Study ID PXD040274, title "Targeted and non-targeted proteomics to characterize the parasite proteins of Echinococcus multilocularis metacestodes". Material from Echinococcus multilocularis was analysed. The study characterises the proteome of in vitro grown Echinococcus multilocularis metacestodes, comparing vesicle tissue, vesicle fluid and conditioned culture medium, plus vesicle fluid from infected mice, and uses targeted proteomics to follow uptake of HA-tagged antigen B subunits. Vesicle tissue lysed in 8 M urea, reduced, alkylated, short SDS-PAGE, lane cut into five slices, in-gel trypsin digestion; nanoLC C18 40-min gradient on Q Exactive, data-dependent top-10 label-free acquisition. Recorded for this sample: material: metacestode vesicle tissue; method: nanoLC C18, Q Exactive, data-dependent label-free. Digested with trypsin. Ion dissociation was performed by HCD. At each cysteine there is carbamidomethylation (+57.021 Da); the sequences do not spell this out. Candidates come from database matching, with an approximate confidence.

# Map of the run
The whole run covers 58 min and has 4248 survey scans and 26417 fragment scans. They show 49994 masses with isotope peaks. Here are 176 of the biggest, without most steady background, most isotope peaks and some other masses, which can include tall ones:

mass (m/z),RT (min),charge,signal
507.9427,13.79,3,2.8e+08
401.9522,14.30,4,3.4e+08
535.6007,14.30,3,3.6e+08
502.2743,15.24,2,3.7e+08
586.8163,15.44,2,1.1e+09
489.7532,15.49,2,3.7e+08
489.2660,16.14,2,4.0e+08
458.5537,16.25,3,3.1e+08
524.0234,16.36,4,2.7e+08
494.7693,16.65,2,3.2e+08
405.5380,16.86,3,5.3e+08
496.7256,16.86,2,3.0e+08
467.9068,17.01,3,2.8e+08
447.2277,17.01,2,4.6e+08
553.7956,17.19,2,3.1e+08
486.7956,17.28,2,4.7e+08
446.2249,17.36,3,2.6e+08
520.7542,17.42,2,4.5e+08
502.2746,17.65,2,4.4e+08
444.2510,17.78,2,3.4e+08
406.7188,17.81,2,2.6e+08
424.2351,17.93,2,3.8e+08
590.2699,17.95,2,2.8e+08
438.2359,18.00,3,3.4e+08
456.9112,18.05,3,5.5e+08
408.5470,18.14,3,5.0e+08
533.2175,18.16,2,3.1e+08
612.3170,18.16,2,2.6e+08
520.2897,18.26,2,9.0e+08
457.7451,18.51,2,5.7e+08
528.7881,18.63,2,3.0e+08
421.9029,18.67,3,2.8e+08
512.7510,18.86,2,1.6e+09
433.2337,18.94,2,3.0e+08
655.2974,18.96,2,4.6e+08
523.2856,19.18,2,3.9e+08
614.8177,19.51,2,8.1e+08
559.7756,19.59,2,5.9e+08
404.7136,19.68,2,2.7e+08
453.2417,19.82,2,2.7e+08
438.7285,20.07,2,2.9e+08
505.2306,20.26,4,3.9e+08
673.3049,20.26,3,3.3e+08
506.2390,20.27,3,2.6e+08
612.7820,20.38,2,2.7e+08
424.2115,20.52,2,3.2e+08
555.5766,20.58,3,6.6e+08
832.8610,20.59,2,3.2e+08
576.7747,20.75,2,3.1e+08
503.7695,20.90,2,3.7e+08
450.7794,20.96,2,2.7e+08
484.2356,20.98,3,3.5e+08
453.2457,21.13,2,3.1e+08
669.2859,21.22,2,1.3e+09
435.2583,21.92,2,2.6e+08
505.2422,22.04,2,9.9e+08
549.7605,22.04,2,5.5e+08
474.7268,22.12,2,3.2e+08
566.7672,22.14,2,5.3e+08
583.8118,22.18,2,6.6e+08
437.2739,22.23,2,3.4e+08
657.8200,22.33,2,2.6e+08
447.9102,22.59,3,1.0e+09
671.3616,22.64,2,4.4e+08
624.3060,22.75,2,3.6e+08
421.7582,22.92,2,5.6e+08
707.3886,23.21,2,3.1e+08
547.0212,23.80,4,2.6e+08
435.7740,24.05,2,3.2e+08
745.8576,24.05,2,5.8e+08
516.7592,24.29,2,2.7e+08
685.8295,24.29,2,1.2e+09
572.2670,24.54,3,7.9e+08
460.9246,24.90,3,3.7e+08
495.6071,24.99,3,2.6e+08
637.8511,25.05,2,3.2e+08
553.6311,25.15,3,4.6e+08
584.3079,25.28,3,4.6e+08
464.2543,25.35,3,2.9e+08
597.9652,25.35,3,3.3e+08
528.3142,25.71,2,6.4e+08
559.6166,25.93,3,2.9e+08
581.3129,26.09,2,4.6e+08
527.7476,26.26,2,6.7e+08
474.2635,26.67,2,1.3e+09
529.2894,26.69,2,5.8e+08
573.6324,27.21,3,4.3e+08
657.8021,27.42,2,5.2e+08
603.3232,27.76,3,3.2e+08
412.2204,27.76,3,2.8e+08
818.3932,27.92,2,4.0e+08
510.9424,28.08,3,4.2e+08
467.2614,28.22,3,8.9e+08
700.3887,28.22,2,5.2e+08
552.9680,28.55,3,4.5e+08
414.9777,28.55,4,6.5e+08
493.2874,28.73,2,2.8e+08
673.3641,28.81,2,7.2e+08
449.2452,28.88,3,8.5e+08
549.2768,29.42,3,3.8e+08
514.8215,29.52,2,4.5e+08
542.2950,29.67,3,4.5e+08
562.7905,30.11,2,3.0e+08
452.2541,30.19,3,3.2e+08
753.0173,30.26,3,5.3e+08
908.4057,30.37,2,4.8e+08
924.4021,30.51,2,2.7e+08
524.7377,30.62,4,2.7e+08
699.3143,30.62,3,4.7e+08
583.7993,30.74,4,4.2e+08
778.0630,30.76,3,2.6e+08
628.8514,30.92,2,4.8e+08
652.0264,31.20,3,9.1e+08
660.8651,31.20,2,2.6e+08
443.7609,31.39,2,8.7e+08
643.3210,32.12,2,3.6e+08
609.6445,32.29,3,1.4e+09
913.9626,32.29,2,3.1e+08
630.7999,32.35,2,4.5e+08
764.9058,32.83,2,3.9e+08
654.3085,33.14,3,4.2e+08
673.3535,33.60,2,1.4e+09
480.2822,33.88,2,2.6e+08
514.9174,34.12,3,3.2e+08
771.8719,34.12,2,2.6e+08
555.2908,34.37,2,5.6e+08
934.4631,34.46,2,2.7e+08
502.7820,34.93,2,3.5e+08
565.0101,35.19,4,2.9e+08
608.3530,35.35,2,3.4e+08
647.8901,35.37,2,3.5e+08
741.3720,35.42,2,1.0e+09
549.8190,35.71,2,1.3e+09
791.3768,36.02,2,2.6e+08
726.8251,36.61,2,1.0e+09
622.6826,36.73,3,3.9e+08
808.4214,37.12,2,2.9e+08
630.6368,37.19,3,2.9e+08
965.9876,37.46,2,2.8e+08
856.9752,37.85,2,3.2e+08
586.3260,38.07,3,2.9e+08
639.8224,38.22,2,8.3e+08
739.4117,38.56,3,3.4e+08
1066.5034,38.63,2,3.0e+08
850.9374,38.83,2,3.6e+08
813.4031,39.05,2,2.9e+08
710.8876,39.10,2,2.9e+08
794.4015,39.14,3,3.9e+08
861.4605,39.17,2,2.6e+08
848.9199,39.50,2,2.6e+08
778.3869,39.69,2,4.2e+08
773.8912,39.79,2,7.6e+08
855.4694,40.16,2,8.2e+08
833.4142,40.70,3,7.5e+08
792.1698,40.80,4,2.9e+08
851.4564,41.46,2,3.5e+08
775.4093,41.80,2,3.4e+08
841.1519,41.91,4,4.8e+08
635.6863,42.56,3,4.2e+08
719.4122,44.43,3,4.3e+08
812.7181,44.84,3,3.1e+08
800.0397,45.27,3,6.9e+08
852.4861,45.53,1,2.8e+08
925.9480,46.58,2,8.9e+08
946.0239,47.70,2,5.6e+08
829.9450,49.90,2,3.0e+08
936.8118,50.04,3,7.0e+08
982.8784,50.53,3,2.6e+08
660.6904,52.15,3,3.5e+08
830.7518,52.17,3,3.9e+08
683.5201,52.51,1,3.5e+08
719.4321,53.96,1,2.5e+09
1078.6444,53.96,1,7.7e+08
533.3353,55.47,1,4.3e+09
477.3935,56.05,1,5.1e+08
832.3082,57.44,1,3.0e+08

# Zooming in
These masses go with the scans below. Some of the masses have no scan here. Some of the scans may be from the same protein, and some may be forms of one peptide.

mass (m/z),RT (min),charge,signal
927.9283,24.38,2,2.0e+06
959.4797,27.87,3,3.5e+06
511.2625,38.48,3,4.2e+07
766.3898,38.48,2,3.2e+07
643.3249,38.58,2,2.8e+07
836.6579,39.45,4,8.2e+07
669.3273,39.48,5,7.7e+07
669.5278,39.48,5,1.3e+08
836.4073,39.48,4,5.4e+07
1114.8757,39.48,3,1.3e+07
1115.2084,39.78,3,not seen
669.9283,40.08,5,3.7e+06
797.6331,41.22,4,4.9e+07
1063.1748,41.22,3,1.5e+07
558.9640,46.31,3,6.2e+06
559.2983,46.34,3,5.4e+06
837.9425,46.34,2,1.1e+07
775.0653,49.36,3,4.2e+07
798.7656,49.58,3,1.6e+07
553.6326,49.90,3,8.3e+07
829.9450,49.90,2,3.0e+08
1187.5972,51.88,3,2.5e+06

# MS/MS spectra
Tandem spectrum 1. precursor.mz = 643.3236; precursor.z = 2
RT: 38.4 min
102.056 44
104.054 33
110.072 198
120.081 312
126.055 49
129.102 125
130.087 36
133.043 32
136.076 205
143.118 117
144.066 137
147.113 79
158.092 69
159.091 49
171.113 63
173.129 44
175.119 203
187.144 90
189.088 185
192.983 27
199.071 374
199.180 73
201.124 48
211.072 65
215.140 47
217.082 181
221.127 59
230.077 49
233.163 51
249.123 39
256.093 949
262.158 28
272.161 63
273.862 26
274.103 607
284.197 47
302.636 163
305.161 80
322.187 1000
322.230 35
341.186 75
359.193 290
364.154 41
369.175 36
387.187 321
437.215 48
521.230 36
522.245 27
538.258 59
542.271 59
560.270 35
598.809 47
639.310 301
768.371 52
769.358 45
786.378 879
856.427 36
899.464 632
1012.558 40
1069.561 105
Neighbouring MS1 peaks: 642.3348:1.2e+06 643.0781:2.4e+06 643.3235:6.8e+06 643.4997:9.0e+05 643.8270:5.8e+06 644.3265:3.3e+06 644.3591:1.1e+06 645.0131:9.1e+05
Sequences that fit:
1. DTGLIFTTDFR (very strong)
Annotated peaks: 120.081 imm F, 143.118 internal GL-CO, 158.092 y1-NH3, 171.113 internal GL, 175.119 y1, 189.088 a2, 199.071 b2-H2O, 217.082 b2, 221.127 internal FT-CO, 249.123 internal FT, 256.093 b3-H2O, 272.161 internal TGL, 274.103 b3, 284.197 internal GLI, 305.161 y2-NH3, 322.187 y2, 359.193 a4, 369.175 b4-H2O, 387.187 b4, 437.215 y3, 521.230 y4-NH3, 538.258 y4, 639.310 y5, 768.371 y6-H2O, 769.358 y6-NH3, 786.378 y6, 899.464 y7, 1069.561 y9

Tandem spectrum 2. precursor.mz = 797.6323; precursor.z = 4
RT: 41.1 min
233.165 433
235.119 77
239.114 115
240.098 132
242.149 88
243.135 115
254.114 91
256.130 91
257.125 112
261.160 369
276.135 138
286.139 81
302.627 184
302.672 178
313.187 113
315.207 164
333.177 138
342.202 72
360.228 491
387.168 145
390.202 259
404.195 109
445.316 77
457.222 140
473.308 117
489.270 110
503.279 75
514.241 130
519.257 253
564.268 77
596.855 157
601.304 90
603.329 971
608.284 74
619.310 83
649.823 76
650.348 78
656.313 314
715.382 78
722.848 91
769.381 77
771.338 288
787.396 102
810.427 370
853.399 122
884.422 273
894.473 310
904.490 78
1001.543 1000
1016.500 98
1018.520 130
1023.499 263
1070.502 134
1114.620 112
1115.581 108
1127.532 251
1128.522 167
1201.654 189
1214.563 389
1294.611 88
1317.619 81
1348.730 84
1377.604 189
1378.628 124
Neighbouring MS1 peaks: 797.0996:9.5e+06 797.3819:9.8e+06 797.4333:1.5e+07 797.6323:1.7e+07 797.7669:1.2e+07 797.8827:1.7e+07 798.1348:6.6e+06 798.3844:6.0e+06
Sequences that fit:
1. ALQQFQPHGPLVNSEYYSGWLDHWGEK picked at isotope +1 (strong)
Annotated peaks: 313.187 b3, 333.177 y3, 404.195 internal QQF, 514.241 y12+++, 519.257 y4, 564.268 y9++, 650.348 b12-NH3++, 656.313 y5, 771.338 y6, 884.422 y7, 1070.502 y8, 1127.532 y9, 1214.563 y10, 1377.604 y11

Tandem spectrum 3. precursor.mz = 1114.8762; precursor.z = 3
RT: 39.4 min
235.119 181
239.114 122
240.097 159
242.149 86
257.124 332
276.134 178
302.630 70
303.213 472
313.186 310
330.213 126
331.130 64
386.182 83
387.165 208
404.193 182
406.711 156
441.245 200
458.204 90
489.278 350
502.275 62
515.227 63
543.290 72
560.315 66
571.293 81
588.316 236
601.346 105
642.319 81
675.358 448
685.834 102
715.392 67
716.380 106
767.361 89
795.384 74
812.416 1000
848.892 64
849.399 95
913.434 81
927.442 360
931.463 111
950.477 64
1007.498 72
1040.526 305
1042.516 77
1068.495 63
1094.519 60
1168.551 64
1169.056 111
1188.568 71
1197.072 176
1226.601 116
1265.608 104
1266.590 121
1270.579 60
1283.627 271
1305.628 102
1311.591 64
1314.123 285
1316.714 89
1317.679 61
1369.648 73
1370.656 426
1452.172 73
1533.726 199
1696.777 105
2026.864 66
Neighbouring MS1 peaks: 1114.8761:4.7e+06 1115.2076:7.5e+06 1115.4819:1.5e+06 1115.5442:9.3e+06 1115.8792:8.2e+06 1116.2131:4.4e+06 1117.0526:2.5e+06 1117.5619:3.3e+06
Sequences that fit:
1. ALQQFQPHGPLVNSEYYSGWLDHWGEKR (very strong)
Annotated peaks: 235.119 internal PH, 242.149 internal LQ, 257.124 internal QQ, 276.134 internal QF, 303.213 y2, 313.186 b3, 404.193 internal QQF, 406.711 y6++, 441.245 b4, 489.278 y4, 502.275 internal PHGPL, 560.315 a5, 571.293 b5-NH3, 588.316 b5, 601.346 internal PHGPLV, 642.319 y10++, 675.358 y5, 685.834 y11++, 716.380 b6, 767.361 y12++, 795.384 y6-NH3, 812.416 y6, 848.892 y13++, 849.399 y13++ M+1, 913.434 y14++, 927.442 y7, 950.477 b8, 1007.498 b9, 1040.526 y8, 1168.551 y19++, 1169.056 y19++ M+1, 1188.568 y20-NH3++, 1197.072 y20++, 1226.601 y9, 1265.608 y21++, 1266.590 y10-NH3, 1283.627 y10, 1305.628 y22-NH3++, 1314.123 y22++, 1316.714 b12, 1369.648 y23-NH3++, 1370.656 y11, 1533.726 y12, 1696.777 y13, 2026.864 y16

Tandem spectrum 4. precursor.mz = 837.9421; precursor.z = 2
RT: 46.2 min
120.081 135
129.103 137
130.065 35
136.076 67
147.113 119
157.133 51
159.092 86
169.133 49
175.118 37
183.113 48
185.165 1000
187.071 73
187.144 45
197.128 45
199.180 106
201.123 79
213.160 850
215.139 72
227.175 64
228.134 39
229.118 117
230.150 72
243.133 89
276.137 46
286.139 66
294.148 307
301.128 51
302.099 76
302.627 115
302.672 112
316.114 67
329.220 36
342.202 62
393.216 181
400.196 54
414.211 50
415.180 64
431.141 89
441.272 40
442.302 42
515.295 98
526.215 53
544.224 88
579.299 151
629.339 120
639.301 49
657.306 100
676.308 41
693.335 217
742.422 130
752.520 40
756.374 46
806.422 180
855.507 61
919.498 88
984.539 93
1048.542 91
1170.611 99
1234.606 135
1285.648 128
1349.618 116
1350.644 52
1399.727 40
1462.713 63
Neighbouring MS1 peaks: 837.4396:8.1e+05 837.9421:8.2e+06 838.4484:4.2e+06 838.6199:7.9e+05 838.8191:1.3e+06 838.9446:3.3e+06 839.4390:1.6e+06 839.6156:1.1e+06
Sequences that fit:
1. VLLDGEELLNWVM(ox)K (very strong)
Annotated peaks: 129.103 y1-H2O, 147.113 y1, 159.092 imm W, 185.165 a2, 187.071 internal GE, 199.180 internal LL-CO, 201.123 internal LD-CO, 213.160 b2, 215.139 internal EL-CO, 227.175 internal LL, 228.134 internal LN, 229.118 internal LD, 230.150 y2-CH4SO, 243.133 internal EL, 276.137 y2-H2O, 286.139 internal LDG, 294.148 y2, 301.128 internal NW, 302.099 internal DGE, 316.114 internal GEE, 329.220 y3-CH4SO, 342.202 internal LLD, 393.216 y3, 400.196 internal NWV, 414.211 internal LNW, 415.180 internal LDGE, 431.141 internal DGEE, 441.272 b4, 515.295 y4-CH4SO, 579.299 y4, 629.339 y5-CH4SO, 676.308 y5-NH3, 693.335 y5, 742.422 y6-CH4SO, 756.374 b7, 806.422 y6, 855.507 y7-CH4SO, 919.498 y7, 1048.542 y8, 1170.611 y10-CH4SO, 1234.606 y10, 1349.618 y11, 1462.713 y12

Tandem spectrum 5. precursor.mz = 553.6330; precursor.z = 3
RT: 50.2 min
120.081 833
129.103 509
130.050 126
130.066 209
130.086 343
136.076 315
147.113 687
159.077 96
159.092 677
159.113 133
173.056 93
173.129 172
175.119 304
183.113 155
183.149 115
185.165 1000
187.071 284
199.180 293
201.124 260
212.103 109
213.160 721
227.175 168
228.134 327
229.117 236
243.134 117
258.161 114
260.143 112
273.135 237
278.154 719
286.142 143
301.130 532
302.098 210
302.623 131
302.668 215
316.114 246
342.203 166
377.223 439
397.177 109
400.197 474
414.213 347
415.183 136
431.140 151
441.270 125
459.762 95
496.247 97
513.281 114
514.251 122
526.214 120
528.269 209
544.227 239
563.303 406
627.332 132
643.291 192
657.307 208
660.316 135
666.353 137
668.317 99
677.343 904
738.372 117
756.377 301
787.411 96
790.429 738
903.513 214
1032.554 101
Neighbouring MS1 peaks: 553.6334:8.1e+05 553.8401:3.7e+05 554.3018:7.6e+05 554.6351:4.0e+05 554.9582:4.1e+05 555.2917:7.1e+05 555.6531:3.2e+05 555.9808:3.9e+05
Against scan 4, the neutral mass is about 15.99 Da lighter. Shared peaks include scan 4's b2, b4, b7 and y1. Moved by the same mass: that scan's y2 to 278.154, y3 to 377.223, y4 to 563.303, y5 to 677.343, y6 to 790.429.
Sequences that fit:
1. VLLDGEELLNWVMK (very strong)
Annotated peaks: 129.103 y1-H2O, 130.086 y1-NH3, 147.113 y1, 159.077 internal GE-CO, 159.092 imm W, 173.056 internal DG, 185.165 a2, 187.071 internal GE, 199.180 internal LL-CO, 201.124 internal LD-CO, 213.160 b2, 227.175 internal LL, 228.134 internal LN, 229.117 internal LD, 243.134 internal EL, 260.143 y2-H2O, 273.135 internal NW-CO, 278.154 y2, 286.142 internal LDG, 301.130 internal NW, 302.098 internal DGE, 316.114 internal GEE, 342.203 internal LLD, 377.223 y3, 400.197 internal NWV, 414.213 internal LNW, 415.183 internal LDGE, 431.140 internal DGEE, 441.270 b4, 513.281 internal LNWV, 563.303 y4, 627.332 b6, 660.316 y5-NH3, 677.343 y5, 738.372 b7-H2O, 756.377 b7, 790.429 y6, 903.513 y7, 1032.554 y8

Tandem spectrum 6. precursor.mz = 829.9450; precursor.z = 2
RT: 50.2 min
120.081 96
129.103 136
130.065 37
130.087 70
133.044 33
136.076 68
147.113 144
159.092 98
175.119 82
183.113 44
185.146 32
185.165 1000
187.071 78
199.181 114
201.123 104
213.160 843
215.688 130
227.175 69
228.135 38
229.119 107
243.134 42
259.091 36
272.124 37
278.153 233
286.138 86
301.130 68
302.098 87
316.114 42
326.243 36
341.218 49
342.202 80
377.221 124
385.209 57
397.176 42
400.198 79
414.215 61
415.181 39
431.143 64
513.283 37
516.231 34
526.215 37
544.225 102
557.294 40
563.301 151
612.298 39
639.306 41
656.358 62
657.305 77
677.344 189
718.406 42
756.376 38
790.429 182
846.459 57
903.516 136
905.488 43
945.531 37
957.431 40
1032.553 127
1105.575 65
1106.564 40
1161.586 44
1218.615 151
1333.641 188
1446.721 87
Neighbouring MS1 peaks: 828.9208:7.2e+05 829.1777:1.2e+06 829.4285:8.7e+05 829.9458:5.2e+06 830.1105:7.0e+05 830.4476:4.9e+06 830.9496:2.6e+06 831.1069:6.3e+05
Same neutral mass as scan 5, in a different charge state and at about the same time. Shared peaks include that scan's y1, y2, y3, y4, y5, y6, y7 and y8.
Sequences that fit:
1. VLLDGEELLNWVMK (very strong)
Annotated peaks: 129.103 y1-H2O, 130.087 y1-NH3, 147.113 y1, 159.092 imm W, 185.165 a2, 187.071 internal GE, 199.181 internal LL-CO, 201.123 internal LD-CO, 213.160 b2, 227.175 internal LL, 228.135 internal LN, 229.119 internal LD, 243.134 internal EL, 259.091 internal EE, 278.153 y2, 286.138 internal LDG, 301.130 internal NW, 302.098 internal DGE, 316.114 internal GEE, 326.243 b3, 341.218 internal LLN, 342.202 internal LLD, 377.221 y3, 400.198 internal NWV, 414.215 internal LNW, 415.181 internal LDGE, 431.143 internal DGEE, 513.283 internal LNWV, 563.301 y4, 677.344 y5, 756.376 b7, 790.429 y6, 903.516 y7, 1032.553 y8, 1161.586 y9, 1218.615 y10, 1333.641 y11, 1446.721 y12

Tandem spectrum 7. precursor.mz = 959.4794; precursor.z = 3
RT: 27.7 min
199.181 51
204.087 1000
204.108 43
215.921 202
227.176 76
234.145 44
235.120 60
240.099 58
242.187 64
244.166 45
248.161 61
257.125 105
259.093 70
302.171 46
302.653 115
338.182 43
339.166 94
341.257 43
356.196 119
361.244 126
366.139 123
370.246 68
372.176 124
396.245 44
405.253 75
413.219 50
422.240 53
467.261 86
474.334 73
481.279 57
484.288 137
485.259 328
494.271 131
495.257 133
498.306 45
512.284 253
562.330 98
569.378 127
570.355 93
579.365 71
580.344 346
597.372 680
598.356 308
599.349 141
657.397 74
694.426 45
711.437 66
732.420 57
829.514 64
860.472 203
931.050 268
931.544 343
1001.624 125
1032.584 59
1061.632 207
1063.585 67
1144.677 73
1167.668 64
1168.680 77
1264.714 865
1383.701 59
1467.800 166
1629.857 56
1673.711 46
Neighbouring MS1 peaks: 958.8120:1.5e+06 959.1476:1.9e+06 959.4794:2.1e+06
Sequences that fit:
1. LKQQVPPPIPVN(HexNAc2Hex5)ISK picked at isotope +2 (strong)
Annotated peaks: 204.087 oxonium HexNAc, 234.145 y2, 242.187 b2, 356.196 internal QQV, 366.139 oxonium HexHexNAc, 370.246 b3, 396.245 b7++, 405.253 internal PPPI, 422.240 internal QVPP, 481.279 b4-NH3, 484.288 internal KQQV, 498.306 b4, 569.378 a5, 579.365 b5-H2O, 580.344 b5-NH3, 597.372 b5, 657.397 y6, 694.426 b6, 829.514 Y0++, 931.050 Y1++, 931.544 Y1++ M+1, 1001.624 b9, 1032.584 Y2++, 1061.632 y10

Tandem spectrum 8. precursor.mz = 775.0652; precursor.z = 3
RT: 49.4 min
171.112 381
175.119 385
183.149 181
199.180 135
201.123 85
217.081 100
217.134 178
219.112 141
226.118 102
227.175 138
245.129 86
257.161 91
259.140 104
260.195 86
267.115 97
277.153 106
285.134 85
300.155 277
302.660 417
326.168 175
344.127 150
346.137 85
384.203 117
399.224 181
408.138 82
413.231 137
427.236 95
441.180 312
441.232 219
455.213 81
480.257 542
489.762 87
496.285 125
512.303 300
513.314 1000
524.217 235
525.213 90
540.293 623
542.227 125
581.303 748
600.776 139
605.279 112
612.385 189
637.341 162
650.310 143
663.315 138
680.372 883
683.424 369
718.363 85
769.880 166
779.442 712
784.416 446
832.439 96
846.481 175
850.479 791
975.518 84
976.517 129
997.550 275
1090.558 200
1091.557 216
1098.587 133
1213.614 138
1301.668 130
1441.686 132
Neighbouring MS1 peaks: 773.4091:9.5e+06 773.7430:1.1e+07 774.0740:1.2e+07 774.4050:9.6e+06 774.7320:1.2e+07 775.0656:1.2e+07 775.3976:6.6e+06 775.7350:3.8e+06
Sequences that fit:
1. GVFHVPFPPMDTFAVVTGFTR picked at isotope +1 (very strong)
Annotated peaks: 171.112 internal AV, 175.119 y1, 201.123 internal VT, 217.081 internal DT, 217.134 internal PF-CO, 219.112 internal FA, 245.129 internal PF, 259.140 y2-NH3, 285.134 internal FH, 344.127 internal PMD, 384.203 internal VFH, 413.231 a4, 441.180 internal PPMD, 441.232 b4, 480.257 y4, 489.762 b9++, 540.293 b5, 542.227 internal PPMDT, 581.303 y5, 637.341 b6, 663.315 b12++, 680.372 y6, 769.880 y14++, 779.442 y7, 784.416 b7, 850.479 y8, 997.550 y9, 1091.557 b10-H2O, 1098.587 y10, 1213.614 y11, 1441.686 y13

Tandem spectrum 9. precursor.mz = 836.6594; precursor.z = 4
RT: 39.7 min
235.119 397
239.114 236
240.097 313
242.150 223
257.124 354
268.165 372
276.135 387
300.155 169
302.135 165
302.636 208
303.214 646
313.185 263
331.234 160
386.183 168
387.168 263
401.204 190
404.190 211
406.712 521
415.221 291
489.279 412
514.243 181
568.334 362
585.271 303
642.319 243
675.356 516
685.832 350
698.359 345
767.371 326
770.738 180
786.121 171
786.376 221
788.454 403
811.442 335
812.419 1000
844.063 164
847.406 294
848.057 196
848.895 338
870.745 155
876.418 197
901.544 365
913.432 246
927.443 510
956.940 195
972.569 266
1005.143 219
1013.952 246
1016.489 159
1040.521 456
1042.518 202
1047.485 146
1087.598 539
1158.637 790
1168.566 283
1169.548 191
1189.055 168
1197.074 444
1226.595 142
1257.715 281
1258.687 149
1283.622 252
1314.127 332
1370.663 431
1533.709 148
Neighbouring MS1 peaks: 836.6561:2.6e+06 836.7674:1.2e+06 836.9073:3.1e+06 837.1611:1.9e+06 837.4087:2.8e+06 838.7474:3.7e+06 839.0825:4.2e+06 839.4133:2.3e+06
Sequences that fit:
1. ALQQFQPHGPLVNSEYYSGWLDHWGEKR picked at isotope +1 (very strong)
Annotated peaks: 235.119 internal PH, 242.150 internal LQ, 257.124 internal QQ, 268.165 internal GPL, 276.135 internal QF, 303.214 y2, 313.185 b3, 404.190 internal QQF, 406.712 y6++, 489.279 y4, 642.319 y10++, 675.356 y5, 685.832 y11++, 698.359 b6-H2O, 767.371 y12++, 812.419 y6, 844.063 y21+++, 848.895 y13++, 876.418 y22+++, 913.432 y14++, 927.443 y7, 956.940 y15++, 1013.952 y16++, 1040.521 y8, 1168.566 y19++, 1197.074 y20++, 1226.595 y9, 1283.622 y10, 1314.127 y22++, 1370.663 y11, 1533.709 y12

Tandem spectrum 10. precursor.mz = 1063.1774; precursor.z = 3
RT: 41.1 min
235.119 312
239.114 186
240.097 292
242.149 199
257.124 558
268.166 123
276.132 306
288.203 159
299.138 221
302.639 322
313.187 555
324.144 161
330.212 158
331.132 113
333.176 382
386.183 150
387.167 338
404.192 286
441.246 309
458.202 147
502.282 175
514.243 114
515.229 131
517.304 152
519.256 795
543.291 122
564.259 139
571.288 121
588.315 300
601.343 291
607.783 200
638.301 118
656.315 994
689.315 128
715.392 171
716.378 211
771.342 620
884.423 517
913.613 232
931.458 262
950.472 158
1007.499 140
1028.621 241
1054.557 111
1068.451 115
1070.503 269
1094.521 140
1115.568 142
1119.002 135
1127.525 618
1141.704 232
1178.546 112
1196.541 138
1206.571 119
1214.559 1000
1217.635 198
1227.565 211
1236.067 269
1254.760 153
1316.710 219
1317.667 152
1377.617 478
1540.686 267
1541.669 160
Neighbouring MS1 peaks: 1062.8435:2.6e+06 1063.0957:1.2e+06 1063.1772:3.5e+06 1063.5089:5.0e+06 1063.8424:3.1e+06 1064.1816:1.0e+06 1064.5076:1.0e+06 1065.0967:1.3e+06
Sequences that fit:
1. ALQQFQPHGPLVNSEYYSGWLDHWGEK picked at isotope +1 (very strong)
Annotated peaks: 235.119 internal PH, 242.149 internal LQ, 257.124 internal QQ, 268.166 internal GPL, 276.132 internal QF, 313.187 b3, 324.144 internal HW, 333.176 y3, 404.192 internal QQF, 441.246 b4, 519.256 y4, 571.288 b5-NH3, 588.315 b5, 601.343 internal PHGPLV, 607.783 y10++, 638.301 y5-H2O, 656.315 y5, 689.315 y11++, 716.378 b6, 771.342 y6, 884.423 y7, 1007.499 b9, 1070.503 y8, 1127.525 y9, 1178.546 y20-H2O++, 1196.541 y10-H2O, 1214.559 y10, 1217.635 b11, 1227.565 y21-NH3++, 1236.067 y21++, 1316.710 b12, 1377.617 y11, 1540.686 y12

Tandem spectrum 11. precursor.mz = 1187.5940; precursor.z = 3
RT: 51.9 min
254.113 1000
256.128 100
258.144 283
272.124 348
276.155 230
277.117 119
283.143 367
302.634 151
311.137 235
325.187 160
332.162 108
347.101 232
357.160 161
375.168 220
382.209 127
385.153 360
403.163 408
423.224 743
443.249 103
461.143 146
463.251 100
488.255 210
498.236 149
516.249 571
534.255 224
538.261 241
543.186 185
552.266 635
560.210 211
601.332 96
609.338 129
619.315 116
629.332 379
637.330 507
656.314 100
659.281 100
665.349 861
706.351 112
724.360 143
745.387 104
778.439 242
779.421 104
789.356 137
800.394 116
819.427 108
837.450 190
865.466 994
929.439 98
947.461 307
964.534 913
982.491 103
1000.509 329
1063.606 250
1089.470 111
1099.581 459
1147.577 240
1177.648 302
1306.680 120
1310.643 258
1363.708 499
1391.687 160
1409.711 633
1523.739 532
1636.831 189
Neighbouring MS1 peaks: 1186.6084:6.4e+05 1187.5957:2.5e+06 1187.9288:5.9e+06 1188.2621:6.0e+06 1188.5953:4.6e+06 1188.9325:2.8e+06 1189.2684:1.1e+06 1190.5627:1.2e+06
Sequences that fit:
1. FYPSAGPQVSLYVPSSMLICGENVVSILEFEK (very strong)
Annotated peaks: 254.113 internal PSS-H2O, 256.128 internal PSA, 258.144 y2-H2O, 272.124 internal PSS, 276.155 y2, 277.117 internal EF, 283.143 a2, 311.137 b2, 325.187 internal PQV, 332.162 internal SML, 347.101 internal CGE, 382.209 internal GPQV, 403.163 internal PSSM, 423.224 y3, 443.249 internal SILE, 461.143 internal CGEN, 463.251 internal VSLY, 516.249 internal PSSML, 534.255 y4-H2O, 538.261 internal PSAGPQ, 552.266 y4, 629.332 internal PSSMLI, 665.349 y5, 778.439 y6, 865.466 y7, 947.461 b9, 964.534 y8, 1063.606 y9, 1147.577 b11, 1177.648 y10, 1306.680 y11, 1310.643 b12, 1363.708 y12, 1391.687 b13-H2O, 1409.711 b13, 1523.739 y13, 1636.831 y14

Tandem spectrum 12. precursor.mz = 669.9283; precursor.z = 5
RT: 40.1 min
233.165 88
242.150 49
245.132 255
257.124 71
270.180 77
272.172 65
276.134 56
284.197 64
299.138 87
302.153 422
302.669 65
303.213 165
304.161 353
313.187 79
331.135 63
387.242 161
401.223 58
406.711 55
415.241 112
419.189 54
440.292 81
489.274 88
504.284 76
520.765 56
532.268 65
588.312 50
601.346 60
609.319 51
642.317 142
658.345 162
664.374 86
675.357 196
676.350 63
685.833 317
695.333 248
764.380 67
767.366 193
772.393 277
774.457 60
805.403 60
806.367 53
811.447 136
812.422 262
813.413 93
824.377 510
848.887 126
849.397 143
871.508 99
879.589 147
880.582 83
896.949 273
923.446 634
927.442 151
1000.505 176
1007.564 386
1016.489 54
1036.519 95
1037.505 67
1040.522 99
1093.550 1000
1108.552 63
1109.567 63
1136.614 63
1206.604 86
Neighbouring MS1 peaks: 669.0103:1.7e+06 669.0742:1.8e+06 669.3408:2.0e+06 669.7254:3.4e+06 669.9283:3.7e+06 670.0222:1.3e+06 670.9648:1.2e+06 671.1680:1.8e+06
Sequences that fit:
1. ALQQFQPHGPLVNSEYYSGWLDHWGEKR picked at isotope +3 (strong)
2. ALQQFQPHGPLVN(deam)SEYYSGWLDHWGEKR picked at isotope +2 (very weak)
Annotated peaks, taking the likeliest candidate: 303.213 y2, 313.187 b3, 406.711 y6++, 489.274 y4, 520.765 y8++, 588.312 b5, 601.346 internal PHGPLV, 609.319 b11++, 642.317 y10++, 675.357 y5, 685.833 y11++, 767.366 y12++, 812.422 y6, 813.413 b7, 848.887 y13++, 927.442 y7, 1040.522 y8

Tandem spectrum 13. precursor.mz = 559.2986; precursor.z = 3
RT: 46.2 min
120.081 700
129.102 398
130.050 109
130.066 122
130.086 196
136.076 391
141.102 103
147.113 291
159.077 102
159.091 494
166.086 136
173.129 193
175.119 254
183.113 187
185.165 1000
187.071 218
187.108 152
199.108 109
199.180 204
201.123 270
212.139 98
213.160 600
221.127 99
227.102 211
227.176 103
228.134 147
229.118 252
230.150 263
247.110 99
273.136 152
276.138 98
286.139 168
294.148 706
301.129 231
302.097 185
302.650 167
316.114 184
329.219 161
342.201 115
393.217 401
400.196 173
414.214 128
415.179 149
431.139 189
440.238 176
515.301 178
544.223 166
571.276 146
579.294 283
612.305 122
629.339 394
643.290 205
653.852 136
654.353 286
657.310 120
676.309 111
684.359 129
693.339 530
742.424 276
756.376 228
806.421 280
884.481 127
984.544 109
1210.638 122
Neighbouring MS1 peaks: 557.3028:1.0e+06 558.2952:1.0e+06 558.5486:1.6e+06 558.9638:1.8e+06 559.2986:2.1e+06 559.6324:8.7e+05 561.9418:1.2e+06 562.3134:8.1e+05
Sequences that fit:
1. VLLDGEELLNWVM(ox)K picked at isotope +1 (very strong)
Annotated peaks: 129.102 y1-H2O, 130.086 y1-NH3, 147.113 y1, 159.091 imm W, 185.165 a2, 213.160 b2, 230.150 y2-CH4SO, 276.138 y2-H2O, 286.139 internal LDG, 294.148 y2, 302.097 internal DGE, 316.114 internal GEE, 329.219 y3-CH4SO, 342.201 internal LLD, 393.217 y3, 400.196 internal NWV, 414.214 internal LNW, 415.179 internal LDGE, 431.139 internal DGEE, 579.294 y4, 629.339 y5-CH4SO, 676.309 y5-NH3, 693.339 y5, 742.424 y6-CH4SO, 756.376 b7, 806.421 y6, 984.544 y8-CH4SO

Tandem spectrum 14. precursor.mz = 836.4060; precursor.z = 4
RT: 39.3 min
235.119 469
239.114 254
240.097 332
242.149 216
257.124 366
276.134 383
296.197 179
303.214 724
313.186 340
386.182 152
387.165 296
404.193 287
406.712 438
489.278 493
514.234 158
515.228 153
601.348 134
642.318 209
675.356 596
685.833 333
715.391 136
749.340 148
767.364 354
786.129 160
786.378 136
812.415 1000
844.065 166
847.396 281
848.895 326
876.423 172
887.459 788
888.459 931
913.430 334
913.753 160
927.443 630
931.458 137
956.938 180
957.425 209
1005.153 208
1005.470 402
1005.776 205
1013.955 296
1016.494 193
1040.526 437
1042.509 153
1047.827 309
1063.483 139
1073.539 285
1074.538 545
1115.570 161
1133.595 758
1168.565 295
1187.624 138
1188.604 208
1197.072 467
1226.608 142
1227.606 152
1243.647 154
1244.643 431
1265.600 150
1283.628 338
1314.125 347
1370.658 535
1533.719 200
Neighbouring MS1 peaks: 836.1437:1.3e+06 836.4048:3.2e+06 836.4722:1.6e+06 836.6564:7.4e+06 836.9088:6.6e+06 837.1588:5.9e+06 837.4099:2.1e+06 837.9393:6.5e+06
The same neutral mass as scan 3, at another charge and at about the same time. Shared peaks include scan 3's y11++, y12, y12++, y13++, y19++, y20++, y21++ and y22++.
Sequences that fit:
1. ALQQFQPHGPLVNSEYYSGWLDHWGEKR (very strong)
Annotated peaks: 235.119 internal PH, 242.149 internal LQ, 257.124 internal QQ, 276.134 internal QF, 303.214 y2, 313.186 b3, 404.193 internal QQF, 406.712 y6++, 489.278 y4, 601.348 internal PHGPLV, 642.318 y10++, 675.356 y5, 685.833 y11++, 767.364 y12++, 812.415 y6, 844.065 y21+++, 848.895 y13++, 876.423 y22+++, 927.443 y7, 956.938 y15++, 1013.955 y16++, 1040.526 y8, 1063.483 y17++, 1168.565 y19++, 1197.072 y20++, 1226.608 y9, 1227.606 y9 M+1, 1265.600 y21++, 1283.628 y10, 1314.125 y22++, 1370.658 y11, 1533.719 y12

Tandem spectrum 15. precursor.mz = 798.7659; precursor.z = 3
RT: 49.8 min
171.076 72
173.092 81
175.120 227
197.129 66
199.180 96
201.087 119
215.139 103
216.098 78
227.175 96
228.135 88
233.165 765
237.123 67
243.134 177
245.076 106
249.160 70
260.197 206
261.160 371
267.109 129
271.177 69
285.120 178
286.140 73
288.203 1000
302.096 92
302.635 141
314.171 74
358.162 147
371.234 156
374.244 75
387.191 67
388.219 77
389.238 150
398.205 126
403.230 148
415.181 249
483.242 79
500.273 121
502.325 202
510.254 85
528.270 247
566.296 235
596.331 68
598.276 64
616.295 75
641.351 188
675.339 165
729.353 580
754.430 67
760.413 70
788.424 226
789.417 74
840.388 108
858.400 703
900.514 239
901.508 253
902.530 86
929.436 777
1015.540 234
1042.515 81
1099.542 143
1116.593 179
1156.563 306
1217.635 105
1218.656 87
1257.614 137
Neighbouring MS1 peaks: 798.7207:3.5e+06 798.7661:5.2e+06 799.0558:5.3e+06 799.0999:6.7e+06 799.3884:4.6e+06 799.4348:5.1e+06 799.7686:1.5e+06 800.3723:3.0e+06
Sequences that fit:
1. FILGDEIILYTTDGNNIIELK (very strong)
Annotated peaks: 233.165 a2, 260.197 y2, 261.160 b2, 286.140 internal LGD, 302.096 internal GDE, 358.162 internal DEI, 371.234 y3-H2O, 374.244 b3, 389.238 y3, 415.181 internal LGDE, 502.325 y4, 675.339 b6, 788.424 b7, 900.514 y8, 901.508 b8, 1015.540 y9, 1116.593 y10, 1217.635 y11

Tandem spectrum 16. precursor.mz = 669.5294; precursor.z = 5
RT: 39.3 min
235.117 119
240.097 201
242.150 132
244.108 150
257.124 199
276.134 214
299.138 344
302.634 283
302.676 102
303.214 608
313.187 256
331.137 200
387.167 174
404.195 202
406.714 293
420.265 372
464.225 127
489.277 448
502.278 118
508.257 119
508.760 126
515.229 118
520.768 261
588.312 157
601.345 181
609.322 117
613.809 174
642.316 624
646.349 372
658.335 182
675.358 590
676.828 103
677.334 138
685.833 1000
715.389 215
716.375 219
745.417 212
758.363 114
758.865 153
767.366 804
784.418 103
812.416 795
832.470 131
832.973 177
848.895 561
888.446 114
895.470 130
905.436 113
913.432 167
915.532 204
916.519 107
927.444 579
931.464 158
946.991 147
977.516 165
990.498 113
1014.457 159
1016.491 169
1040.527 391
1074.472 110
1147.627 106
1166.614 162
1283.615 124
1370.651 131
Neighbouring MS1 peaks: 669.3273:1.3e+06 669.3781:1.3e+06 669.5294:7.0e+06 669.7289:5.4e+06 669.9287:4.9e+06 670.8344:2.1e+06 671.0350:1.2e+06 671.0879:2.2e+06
Sequences that fit:
1. ALQQFQPHGPLVNSEYYSGWLDHWGEKR picked at isotope +1 (strong)
2. ALQQFQPHGPLVN(deam)SEYYSGWLDHWGEKR (very weak)
Annotated peaks, taking the likeliest candidate: 235.117 internal PH, 242.150 internal LQ, 244.108 internal GW, 257.124 internal QQ, 276.134 internal QF, 303.214 y2, 313.187 b3, 331.137 internal SGW, 404.195 internal QQF, 406.714 y6++, 464.225 y7++, 489.277 y4, 502.278 internal PHGPL, 520.768 y8++, 588.312 b5, 601.345 internal PHGPLV, 609.322 b11++, 613.809 y9++, 642.316 y10++, 658.335 y5-NH3, 675.358 y5, 676.828 y11-H2O++, 677.334 y11-H2O++ M+1, 685.833 y11++, 716.375 b6, 758.363 y12-H2O++, 758.865 y12-H2O++ M+1, 767.366 y12++, 812.416 y6, 848.895 y13++, 927.444 y7, 1040.527 y8, 1283.615 y10, 1370.651 y11

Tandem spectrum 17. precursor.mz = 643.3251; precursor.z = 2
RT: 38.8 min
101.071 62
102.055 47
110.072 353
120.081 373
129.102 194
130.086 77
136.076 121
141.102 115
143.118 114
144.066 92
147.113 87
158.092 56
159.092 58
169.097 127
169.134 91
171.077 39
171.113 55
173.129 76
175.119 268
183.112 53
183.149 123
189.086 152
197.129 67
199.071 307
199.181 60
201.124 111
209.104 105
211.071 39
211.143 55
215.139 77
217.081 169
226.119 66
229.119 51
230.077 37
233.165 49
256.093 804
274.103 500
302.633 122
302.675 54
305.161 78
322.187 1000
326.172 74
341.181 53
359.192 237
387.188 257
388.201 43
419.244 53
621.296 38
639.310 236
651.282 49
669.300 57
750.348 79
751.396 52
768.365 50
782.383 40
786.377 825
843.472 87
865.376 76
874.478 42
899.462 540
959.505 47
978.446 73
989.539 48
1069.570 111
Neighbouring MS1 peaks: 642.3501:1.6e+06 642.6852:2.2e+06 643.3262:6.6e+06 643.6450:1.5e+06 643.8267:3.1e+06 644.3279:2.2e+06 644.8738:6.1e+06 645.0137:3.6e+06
The same precursor as scan 1 and at about the same time. Recurring here: that scan's b3, b4, y1, y2, y5, y6, y7 and y9.
Sequences that fit:
1. DTGLIFTTDFR (very strong)
Annotated peaks: 120.081 imm F, 143.118 internal GL-CO, 158.092 y1-NH3, 171.113 internal GL, 175.119 y1, 189.086 a2, 199.071 b2-H2O, 217.081 b2, 256.093 b3-H2O, 274.103 b3, 305.161 y2-NH3, 322.187 y2, 359.192 a4, 387.188 b4, 621.296 y5-H2O, 639.310 y5, 768.365 y6-H2O, 786.377 y6, 899.462 y7, 1069.570 y9

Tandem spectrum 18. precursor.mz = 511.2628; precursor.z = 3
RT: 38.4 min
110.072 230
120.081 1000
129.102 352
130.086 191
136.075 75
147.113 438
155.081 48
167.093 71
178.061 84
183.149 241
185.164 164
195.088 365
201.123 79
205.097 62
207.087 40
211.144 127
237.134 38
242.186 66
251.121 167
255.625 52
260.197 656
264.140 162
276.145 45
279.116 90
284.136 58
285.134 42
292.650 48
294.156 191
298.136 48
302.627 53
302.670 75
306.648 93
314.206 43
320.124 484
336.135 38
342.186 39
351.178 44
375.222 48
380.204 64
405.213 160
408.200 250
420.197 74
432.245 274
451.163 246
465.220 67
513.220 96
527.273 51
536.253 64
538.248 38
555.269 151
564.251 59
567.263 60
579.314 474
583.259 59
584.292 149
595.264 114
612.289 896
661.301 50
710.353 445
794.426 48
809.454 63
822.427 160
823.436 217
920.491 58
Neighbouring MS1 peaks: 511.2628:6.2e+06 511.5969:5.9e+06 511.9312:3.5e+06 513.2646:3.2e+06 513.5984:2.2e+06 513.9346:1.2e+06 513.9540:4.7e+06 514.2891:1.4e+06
Sequences that fit:
1. GHVNFGPLMFGDIK (very strong)
Annotated peaks: 110.072 imm H, 120.081 imm F, 129.102 y1-H2O, 130.086 y1-NH3, 147.113 y1, 155.081 internal GP, 167.093 a2, 183.149 internal PL-CO, 195.088 b2, 205.097 internal FG, 211.144 internal PL, 237.134 internal HV, 242.186 y2-H2O, 251.121 internal MF-CO, 260.197 y2, 276.145 b3-H2O, 279.116 internal MF, 294.156 b3, 298.136 b6-NH3++, 306.648 b6++, 320.124 internal FGD, 336.135 internal MFG, 342.186 internal PLM, 351.178 internal HVN, 375.222 y3, 380.204 a4, 408.200 b4, 432.245 y4, 451.163 internal MFGD, 527.273 a5, 555.269 b5, 579.314 y5, 584.292 a6, 595.264 b6-NH3, 612.289 b6, 661.301 internal PLMFGD, 710.353 y6, 794.426 a8, 822.427 b8, 823.436 y7, 920.491 y8

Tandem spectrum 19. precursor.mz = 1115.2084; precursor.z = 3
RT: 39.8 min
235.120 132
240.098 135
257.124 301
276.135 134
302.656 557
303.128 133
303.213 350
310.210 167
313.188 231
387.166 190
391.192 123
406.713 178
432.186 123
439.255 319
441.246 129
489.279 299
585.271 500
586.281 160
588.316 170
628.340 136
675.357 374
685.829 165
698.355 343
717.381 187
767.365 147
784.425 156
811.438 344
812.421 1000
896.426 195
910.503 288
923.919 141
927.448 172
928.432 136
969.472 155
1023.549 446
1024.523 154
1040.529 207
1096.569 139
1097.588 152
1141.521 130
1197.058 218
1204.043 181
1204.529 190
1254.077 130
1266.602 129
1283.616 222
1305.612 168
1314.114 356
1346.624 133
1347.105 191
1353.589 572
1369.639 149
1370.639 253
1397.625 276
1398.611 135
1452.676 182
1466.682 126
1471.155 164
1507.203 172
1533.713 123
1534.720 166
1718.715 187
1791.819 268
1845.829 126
Sequences that fit:
1. ALQQFQPHGPLVNSEYYSGWLDHWGEKR picked at isotope +1 (very strong)
Annotated peaks: 303.213 y2, 310.210 internal PLV, 313.188 b3, 406.713 y6++, 441.246 b4, 489.279 y4, 588.316 b5, 675.357 y5, 685.829 y11++, 698.355 b6-H2O, 767.365 y12++, 812.421 y6, 927.448 y7, 1040.529 y8, 1197.058 y20++, 1266.602 y10-NH3, 1283.616 y10, 1305.612 y22-NH3++, 1314.114 y22++, 1369.639 y23-NH3++, 1370.639 y11, 1507.203 y25-NH3++, 1533.713 y12, 1534.720 y12 M+1

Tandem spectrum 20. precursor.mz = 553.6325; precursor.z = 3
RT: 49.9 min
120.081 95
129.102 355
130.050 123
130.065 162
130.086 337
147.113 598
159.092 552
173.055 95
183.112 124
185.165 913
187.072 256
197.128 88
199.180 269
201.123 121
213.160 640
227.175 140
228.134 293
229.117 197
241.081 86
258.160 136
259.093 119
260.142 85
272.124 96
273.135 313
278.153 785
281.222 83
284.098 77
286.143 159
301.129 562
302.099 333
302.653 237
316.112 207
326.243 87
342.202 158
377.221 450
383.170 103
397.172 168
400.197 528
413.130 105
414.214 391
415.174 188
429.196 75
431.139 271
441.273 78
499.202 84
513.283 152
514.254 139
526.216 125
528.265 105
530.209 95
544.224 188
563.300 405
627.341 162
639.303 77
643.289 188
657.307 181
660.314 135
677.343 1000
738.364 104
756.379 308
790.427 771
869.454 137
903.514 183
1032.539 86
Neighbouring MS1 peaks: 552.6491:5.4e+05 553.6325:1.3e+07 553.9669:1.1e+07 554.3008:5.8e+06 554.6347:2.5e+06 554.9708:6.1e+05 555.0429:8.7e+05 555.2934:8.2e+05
Same neutral mass as scan 6, at another charge and at about the same time. Shared peaks include that scan's b7, y1, y2, y3, y4, y5, y6 and y7.
Sequences that fit:
1. VLLDGEELLNWVMK (very strong)
Annotated peaks: 129.102 y1-H2O, 130.086 y1-NH3, 147.113 y1, 159.092 imm W, 173.055 internal DG, 185.165 a2, 187.072 internal GE, 199.180 internal LL-CO, 201.123 internal LD-CO, 213.160 b2, 227.175 internal LL, 228.134 internal LN, 229.117 internal LD, 241.081 internal EE-H2O, 259.093 internal EE, 260.142 y2-H2O, 273.135 internal NW-CO, 278.153 y2, 301.129 internal NW, 302.099 internal DGE, 316.112 internal GEE, 326.243 b3, 342.202 internal LLD, 377.221 y3, 400.197 internal NWV, 414.214 internal LNW, 429.196 internal GEEL, 431.139 internal DGEE, 441.273 b4, 513.283 internal LNWV, 563.300 y4, 627.341 b6, 660.314 y5-NH3, 677.343 y5, 738.364 b7-H2O, 756.379 b7, 790.427 y6, 869.454 b8, 903.514 y7

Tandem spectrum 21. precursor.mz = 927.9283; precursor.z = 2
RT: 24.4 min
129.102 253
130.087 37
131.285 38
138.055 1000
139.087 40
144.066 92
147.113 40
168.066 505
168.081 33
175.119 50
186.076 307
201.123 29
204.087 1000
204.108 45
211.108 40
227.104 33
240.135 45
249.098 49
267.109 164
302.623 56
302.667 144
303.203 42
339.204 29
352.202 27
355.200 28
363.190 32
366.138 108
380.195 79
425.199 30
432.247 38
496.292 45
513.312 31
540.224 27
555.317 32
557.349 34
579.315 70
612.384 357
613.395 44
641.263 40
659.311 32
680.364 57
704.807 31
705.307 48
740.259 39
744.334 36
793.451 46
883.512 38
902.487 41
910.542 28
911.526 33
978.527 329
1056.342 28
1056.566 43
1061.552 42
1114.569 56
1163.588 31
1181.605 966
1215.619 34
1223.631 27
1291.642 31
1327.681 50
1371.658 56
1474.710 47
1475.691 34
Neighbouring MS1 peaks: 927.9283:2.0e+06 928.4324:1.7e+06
Sequences that fit:
1. AN(HexNAc2Hex2Fuc1)LTFEGVK (strong)
Annotated peaks: 129.102 y1-H2O, 130.087 y1-NH3, 138.055 oxonium HexNAc fragment, 144.066 oxonium HexNAc fragment, 147.113 y1, 168.066 oxonium HexNAc-2H2O, 186.076 oxonium HexNAc-H2O, 204.087 oxonium HexNAc, 303.203 y3, 366.138 oxonium HexHexNAc, 432.247 y4, 579.315 y5, 659.311 b6-NH3, 680.364 y6, 793.451 y7, 978.527 Y0, 1181.605 Y1

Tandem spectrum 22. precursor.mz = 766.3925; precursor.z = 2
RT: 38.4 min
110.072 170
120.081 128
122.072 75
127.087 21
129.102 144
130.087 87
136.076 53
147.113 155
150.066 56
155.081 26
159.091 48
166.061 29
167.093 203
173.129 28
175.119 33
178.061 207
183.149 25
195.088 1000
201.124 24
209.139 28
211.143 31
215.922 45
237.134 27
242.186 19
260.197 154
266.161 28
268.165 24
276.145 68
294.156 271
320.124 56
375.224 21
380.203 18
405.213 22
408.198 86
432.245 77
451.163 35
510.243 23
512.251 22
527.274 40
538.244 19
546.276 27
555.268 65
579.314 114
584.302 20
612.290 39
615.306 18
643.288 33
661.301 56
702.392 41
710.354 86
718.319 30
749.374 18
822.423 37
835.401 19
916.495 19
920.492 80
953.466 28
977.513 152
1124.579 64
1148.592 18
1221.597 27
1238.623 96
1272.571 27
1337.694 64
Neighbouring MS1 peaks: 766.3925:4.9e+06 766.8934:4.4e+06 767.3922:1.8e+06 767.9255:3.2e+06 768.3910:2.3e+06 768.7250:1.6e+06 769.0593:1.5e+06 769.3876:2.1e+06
The same neutral mass as scan 18, in a different charge state and at about the same time. Shared peaks include that scan's b8, y1, y2, y3, y4, y5, y6 and y8.
Sequences that fit:
1. GHVNFGPLMFGDIK (very strong)
Annotated peaks: 110.072 imm H, 120.081 imm F, 127.087 internal GP-CO, 129.102 y1-H2O, 130.087 y1-NH3, 147.113 y1, 155.081 internal GP, 167.093 a2, 183.149 internal PL-CO, 195.088 b2, 209.139 internal HV-CO, 211.143 internal PL, 237.134 internal HV, 242.186 y2-H2O, 260.197 y2, 266.161 a3, 268.165 internal GPL, 276.145 b3-H2O, 294.156 b3, 320.124 internal FGD, 375.224 y3, 380.203 a4, 408.198 b4, 432.245 y4, 451.163 internal MFGD, 527.274 a5, 538.244 b5-NH3, 546.276 internal PLMFG, 555.268 b5, 579.314 y5, 612.290 b6, 661.301 internal PLMFGD, 710.354 y6, 822.423 b8, 920.492 y8, 953.466 b9, 977.513 y9, 1124.579 y10, 1221.597 y11-NH3, 1238.623 y11, 1272.571 b12, 1337.694 y12

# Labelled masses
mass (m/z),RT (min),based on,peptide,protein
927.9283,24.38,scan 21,AN(HexNAc2Hex2Fuc1)LTFEGVK,Beta-galactosidase (A0A068Y5S4)
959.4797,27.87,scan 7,LKQQVPPPIPVN(HexNAc2Hex5)ISK picked at isotope +2,Beta-galactosidase (A0A068Y5S4)
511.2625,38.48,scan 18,GHVNFGPLMFGDIK,Beta-galactosidase (A0A068Y5S4)
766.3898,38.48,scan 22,GHVNFGPLMFGDIK,Beta-galactosidase (A0A068Y5S4)
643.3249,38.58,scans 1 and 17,DTGLIFTTDFR,Beta-galactosidase (A0A068Y5S4)
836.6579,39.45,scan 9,ALQQFQPHGPLVNSEYYSGWLDHWGEKR picked at isotope +1,Beta-galactosidase (A0A068Y5S4)
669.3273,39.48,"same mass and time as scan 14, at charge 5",ALQQFQPHGPLVNSEYYSGWLDHWGEKR,Beta-galactosidase (A0A068Y5S4)
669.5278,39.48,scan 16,ALQQFQPHGPLVNSEYYSGWLDHWGEKR picked at isotope +1,Beta-galactosidase (A0A068Y5S4)
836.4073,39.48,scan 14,ALQQFQPHGPLVNSEYYSGWLDHWGEKR,Beta-galactosidase (A0A068Y5S4)
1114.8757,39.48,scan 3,ALQQFQPHGPLVNSEYYSGWLDHWGEKR,Beta-galactosidase (A0A068Y5S4)
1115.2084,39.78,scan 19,ALQQFQPHGPLVNSEYYSGWLDHWGEKR picked at isotope +1,Beta-galactosidase (A0A068Y5S4)
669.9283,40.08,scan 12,ALQQFQPHGPLVNSEYYSGWLDHWGEKR picked at isotope +3,Beta-galactosidase (A0A068Y5S4)
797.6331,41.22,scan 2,ALQQFQPHGPLVNSEYYSGWLDHWGEK picked at isotope +1,Beta-galactosidase (A0A068Y5S4)
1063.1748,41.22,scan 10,ALQQFQPHGPLVNSEYYSGWLDHWGEK picked at isotope +1,Beta-galactosidase (A0A068Y5S4)
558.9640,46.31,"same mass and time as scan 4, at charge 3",VLLDGEELLNWVM(ox)K,Beta-galactosidase (A0A068Y5S4)
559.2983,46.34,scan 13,VLLDGEELLNWVM(ox)K picked at isotope +1,Beta-galactosidase (A0A068Y5S4)
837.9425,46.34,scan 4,VLLDGEELLNWVM(ox)K,Beta-galactosidase (A0A068Y5S4)
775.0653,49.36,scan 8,GVFHVPFPPMDTFAVVTGFTR picked at isotope +1,Beta-galactosidase (A0A068Y5S4)
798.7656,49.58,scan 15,FILGDEIILYTTDGNNIIELK,Beta-galactosidase (A0A068Y5S4)
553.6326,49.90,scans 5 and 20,VLLDGEELLNWVMK,Beta-galactosidase (A0A068Y5S4)
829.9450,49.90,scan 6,VLLDGEELLNWVMK,Beta-galactosidase (A0A068Y5S4)
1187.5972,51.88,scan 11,FYPSAGPQVSLYVPSSMLICGENVVSILEFEK,Beta-galactosidase (A0A068Y5S4)

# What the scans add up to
- Scans 1, 2, 3, 4, 5, 6, 7, 8, 9, 10, 11, 12, 13, 14, 15, 16, 17, 18, 19, 20, 21 and 22: 10 peptides of Beta-galactosidase (EmuJ_000741700, A0A068Y5S4). These scans cover residues 254-274, 302-329, 407-421, 474-493, 528-541, 547-560, 591-611 and 624-655 of its 679 residues.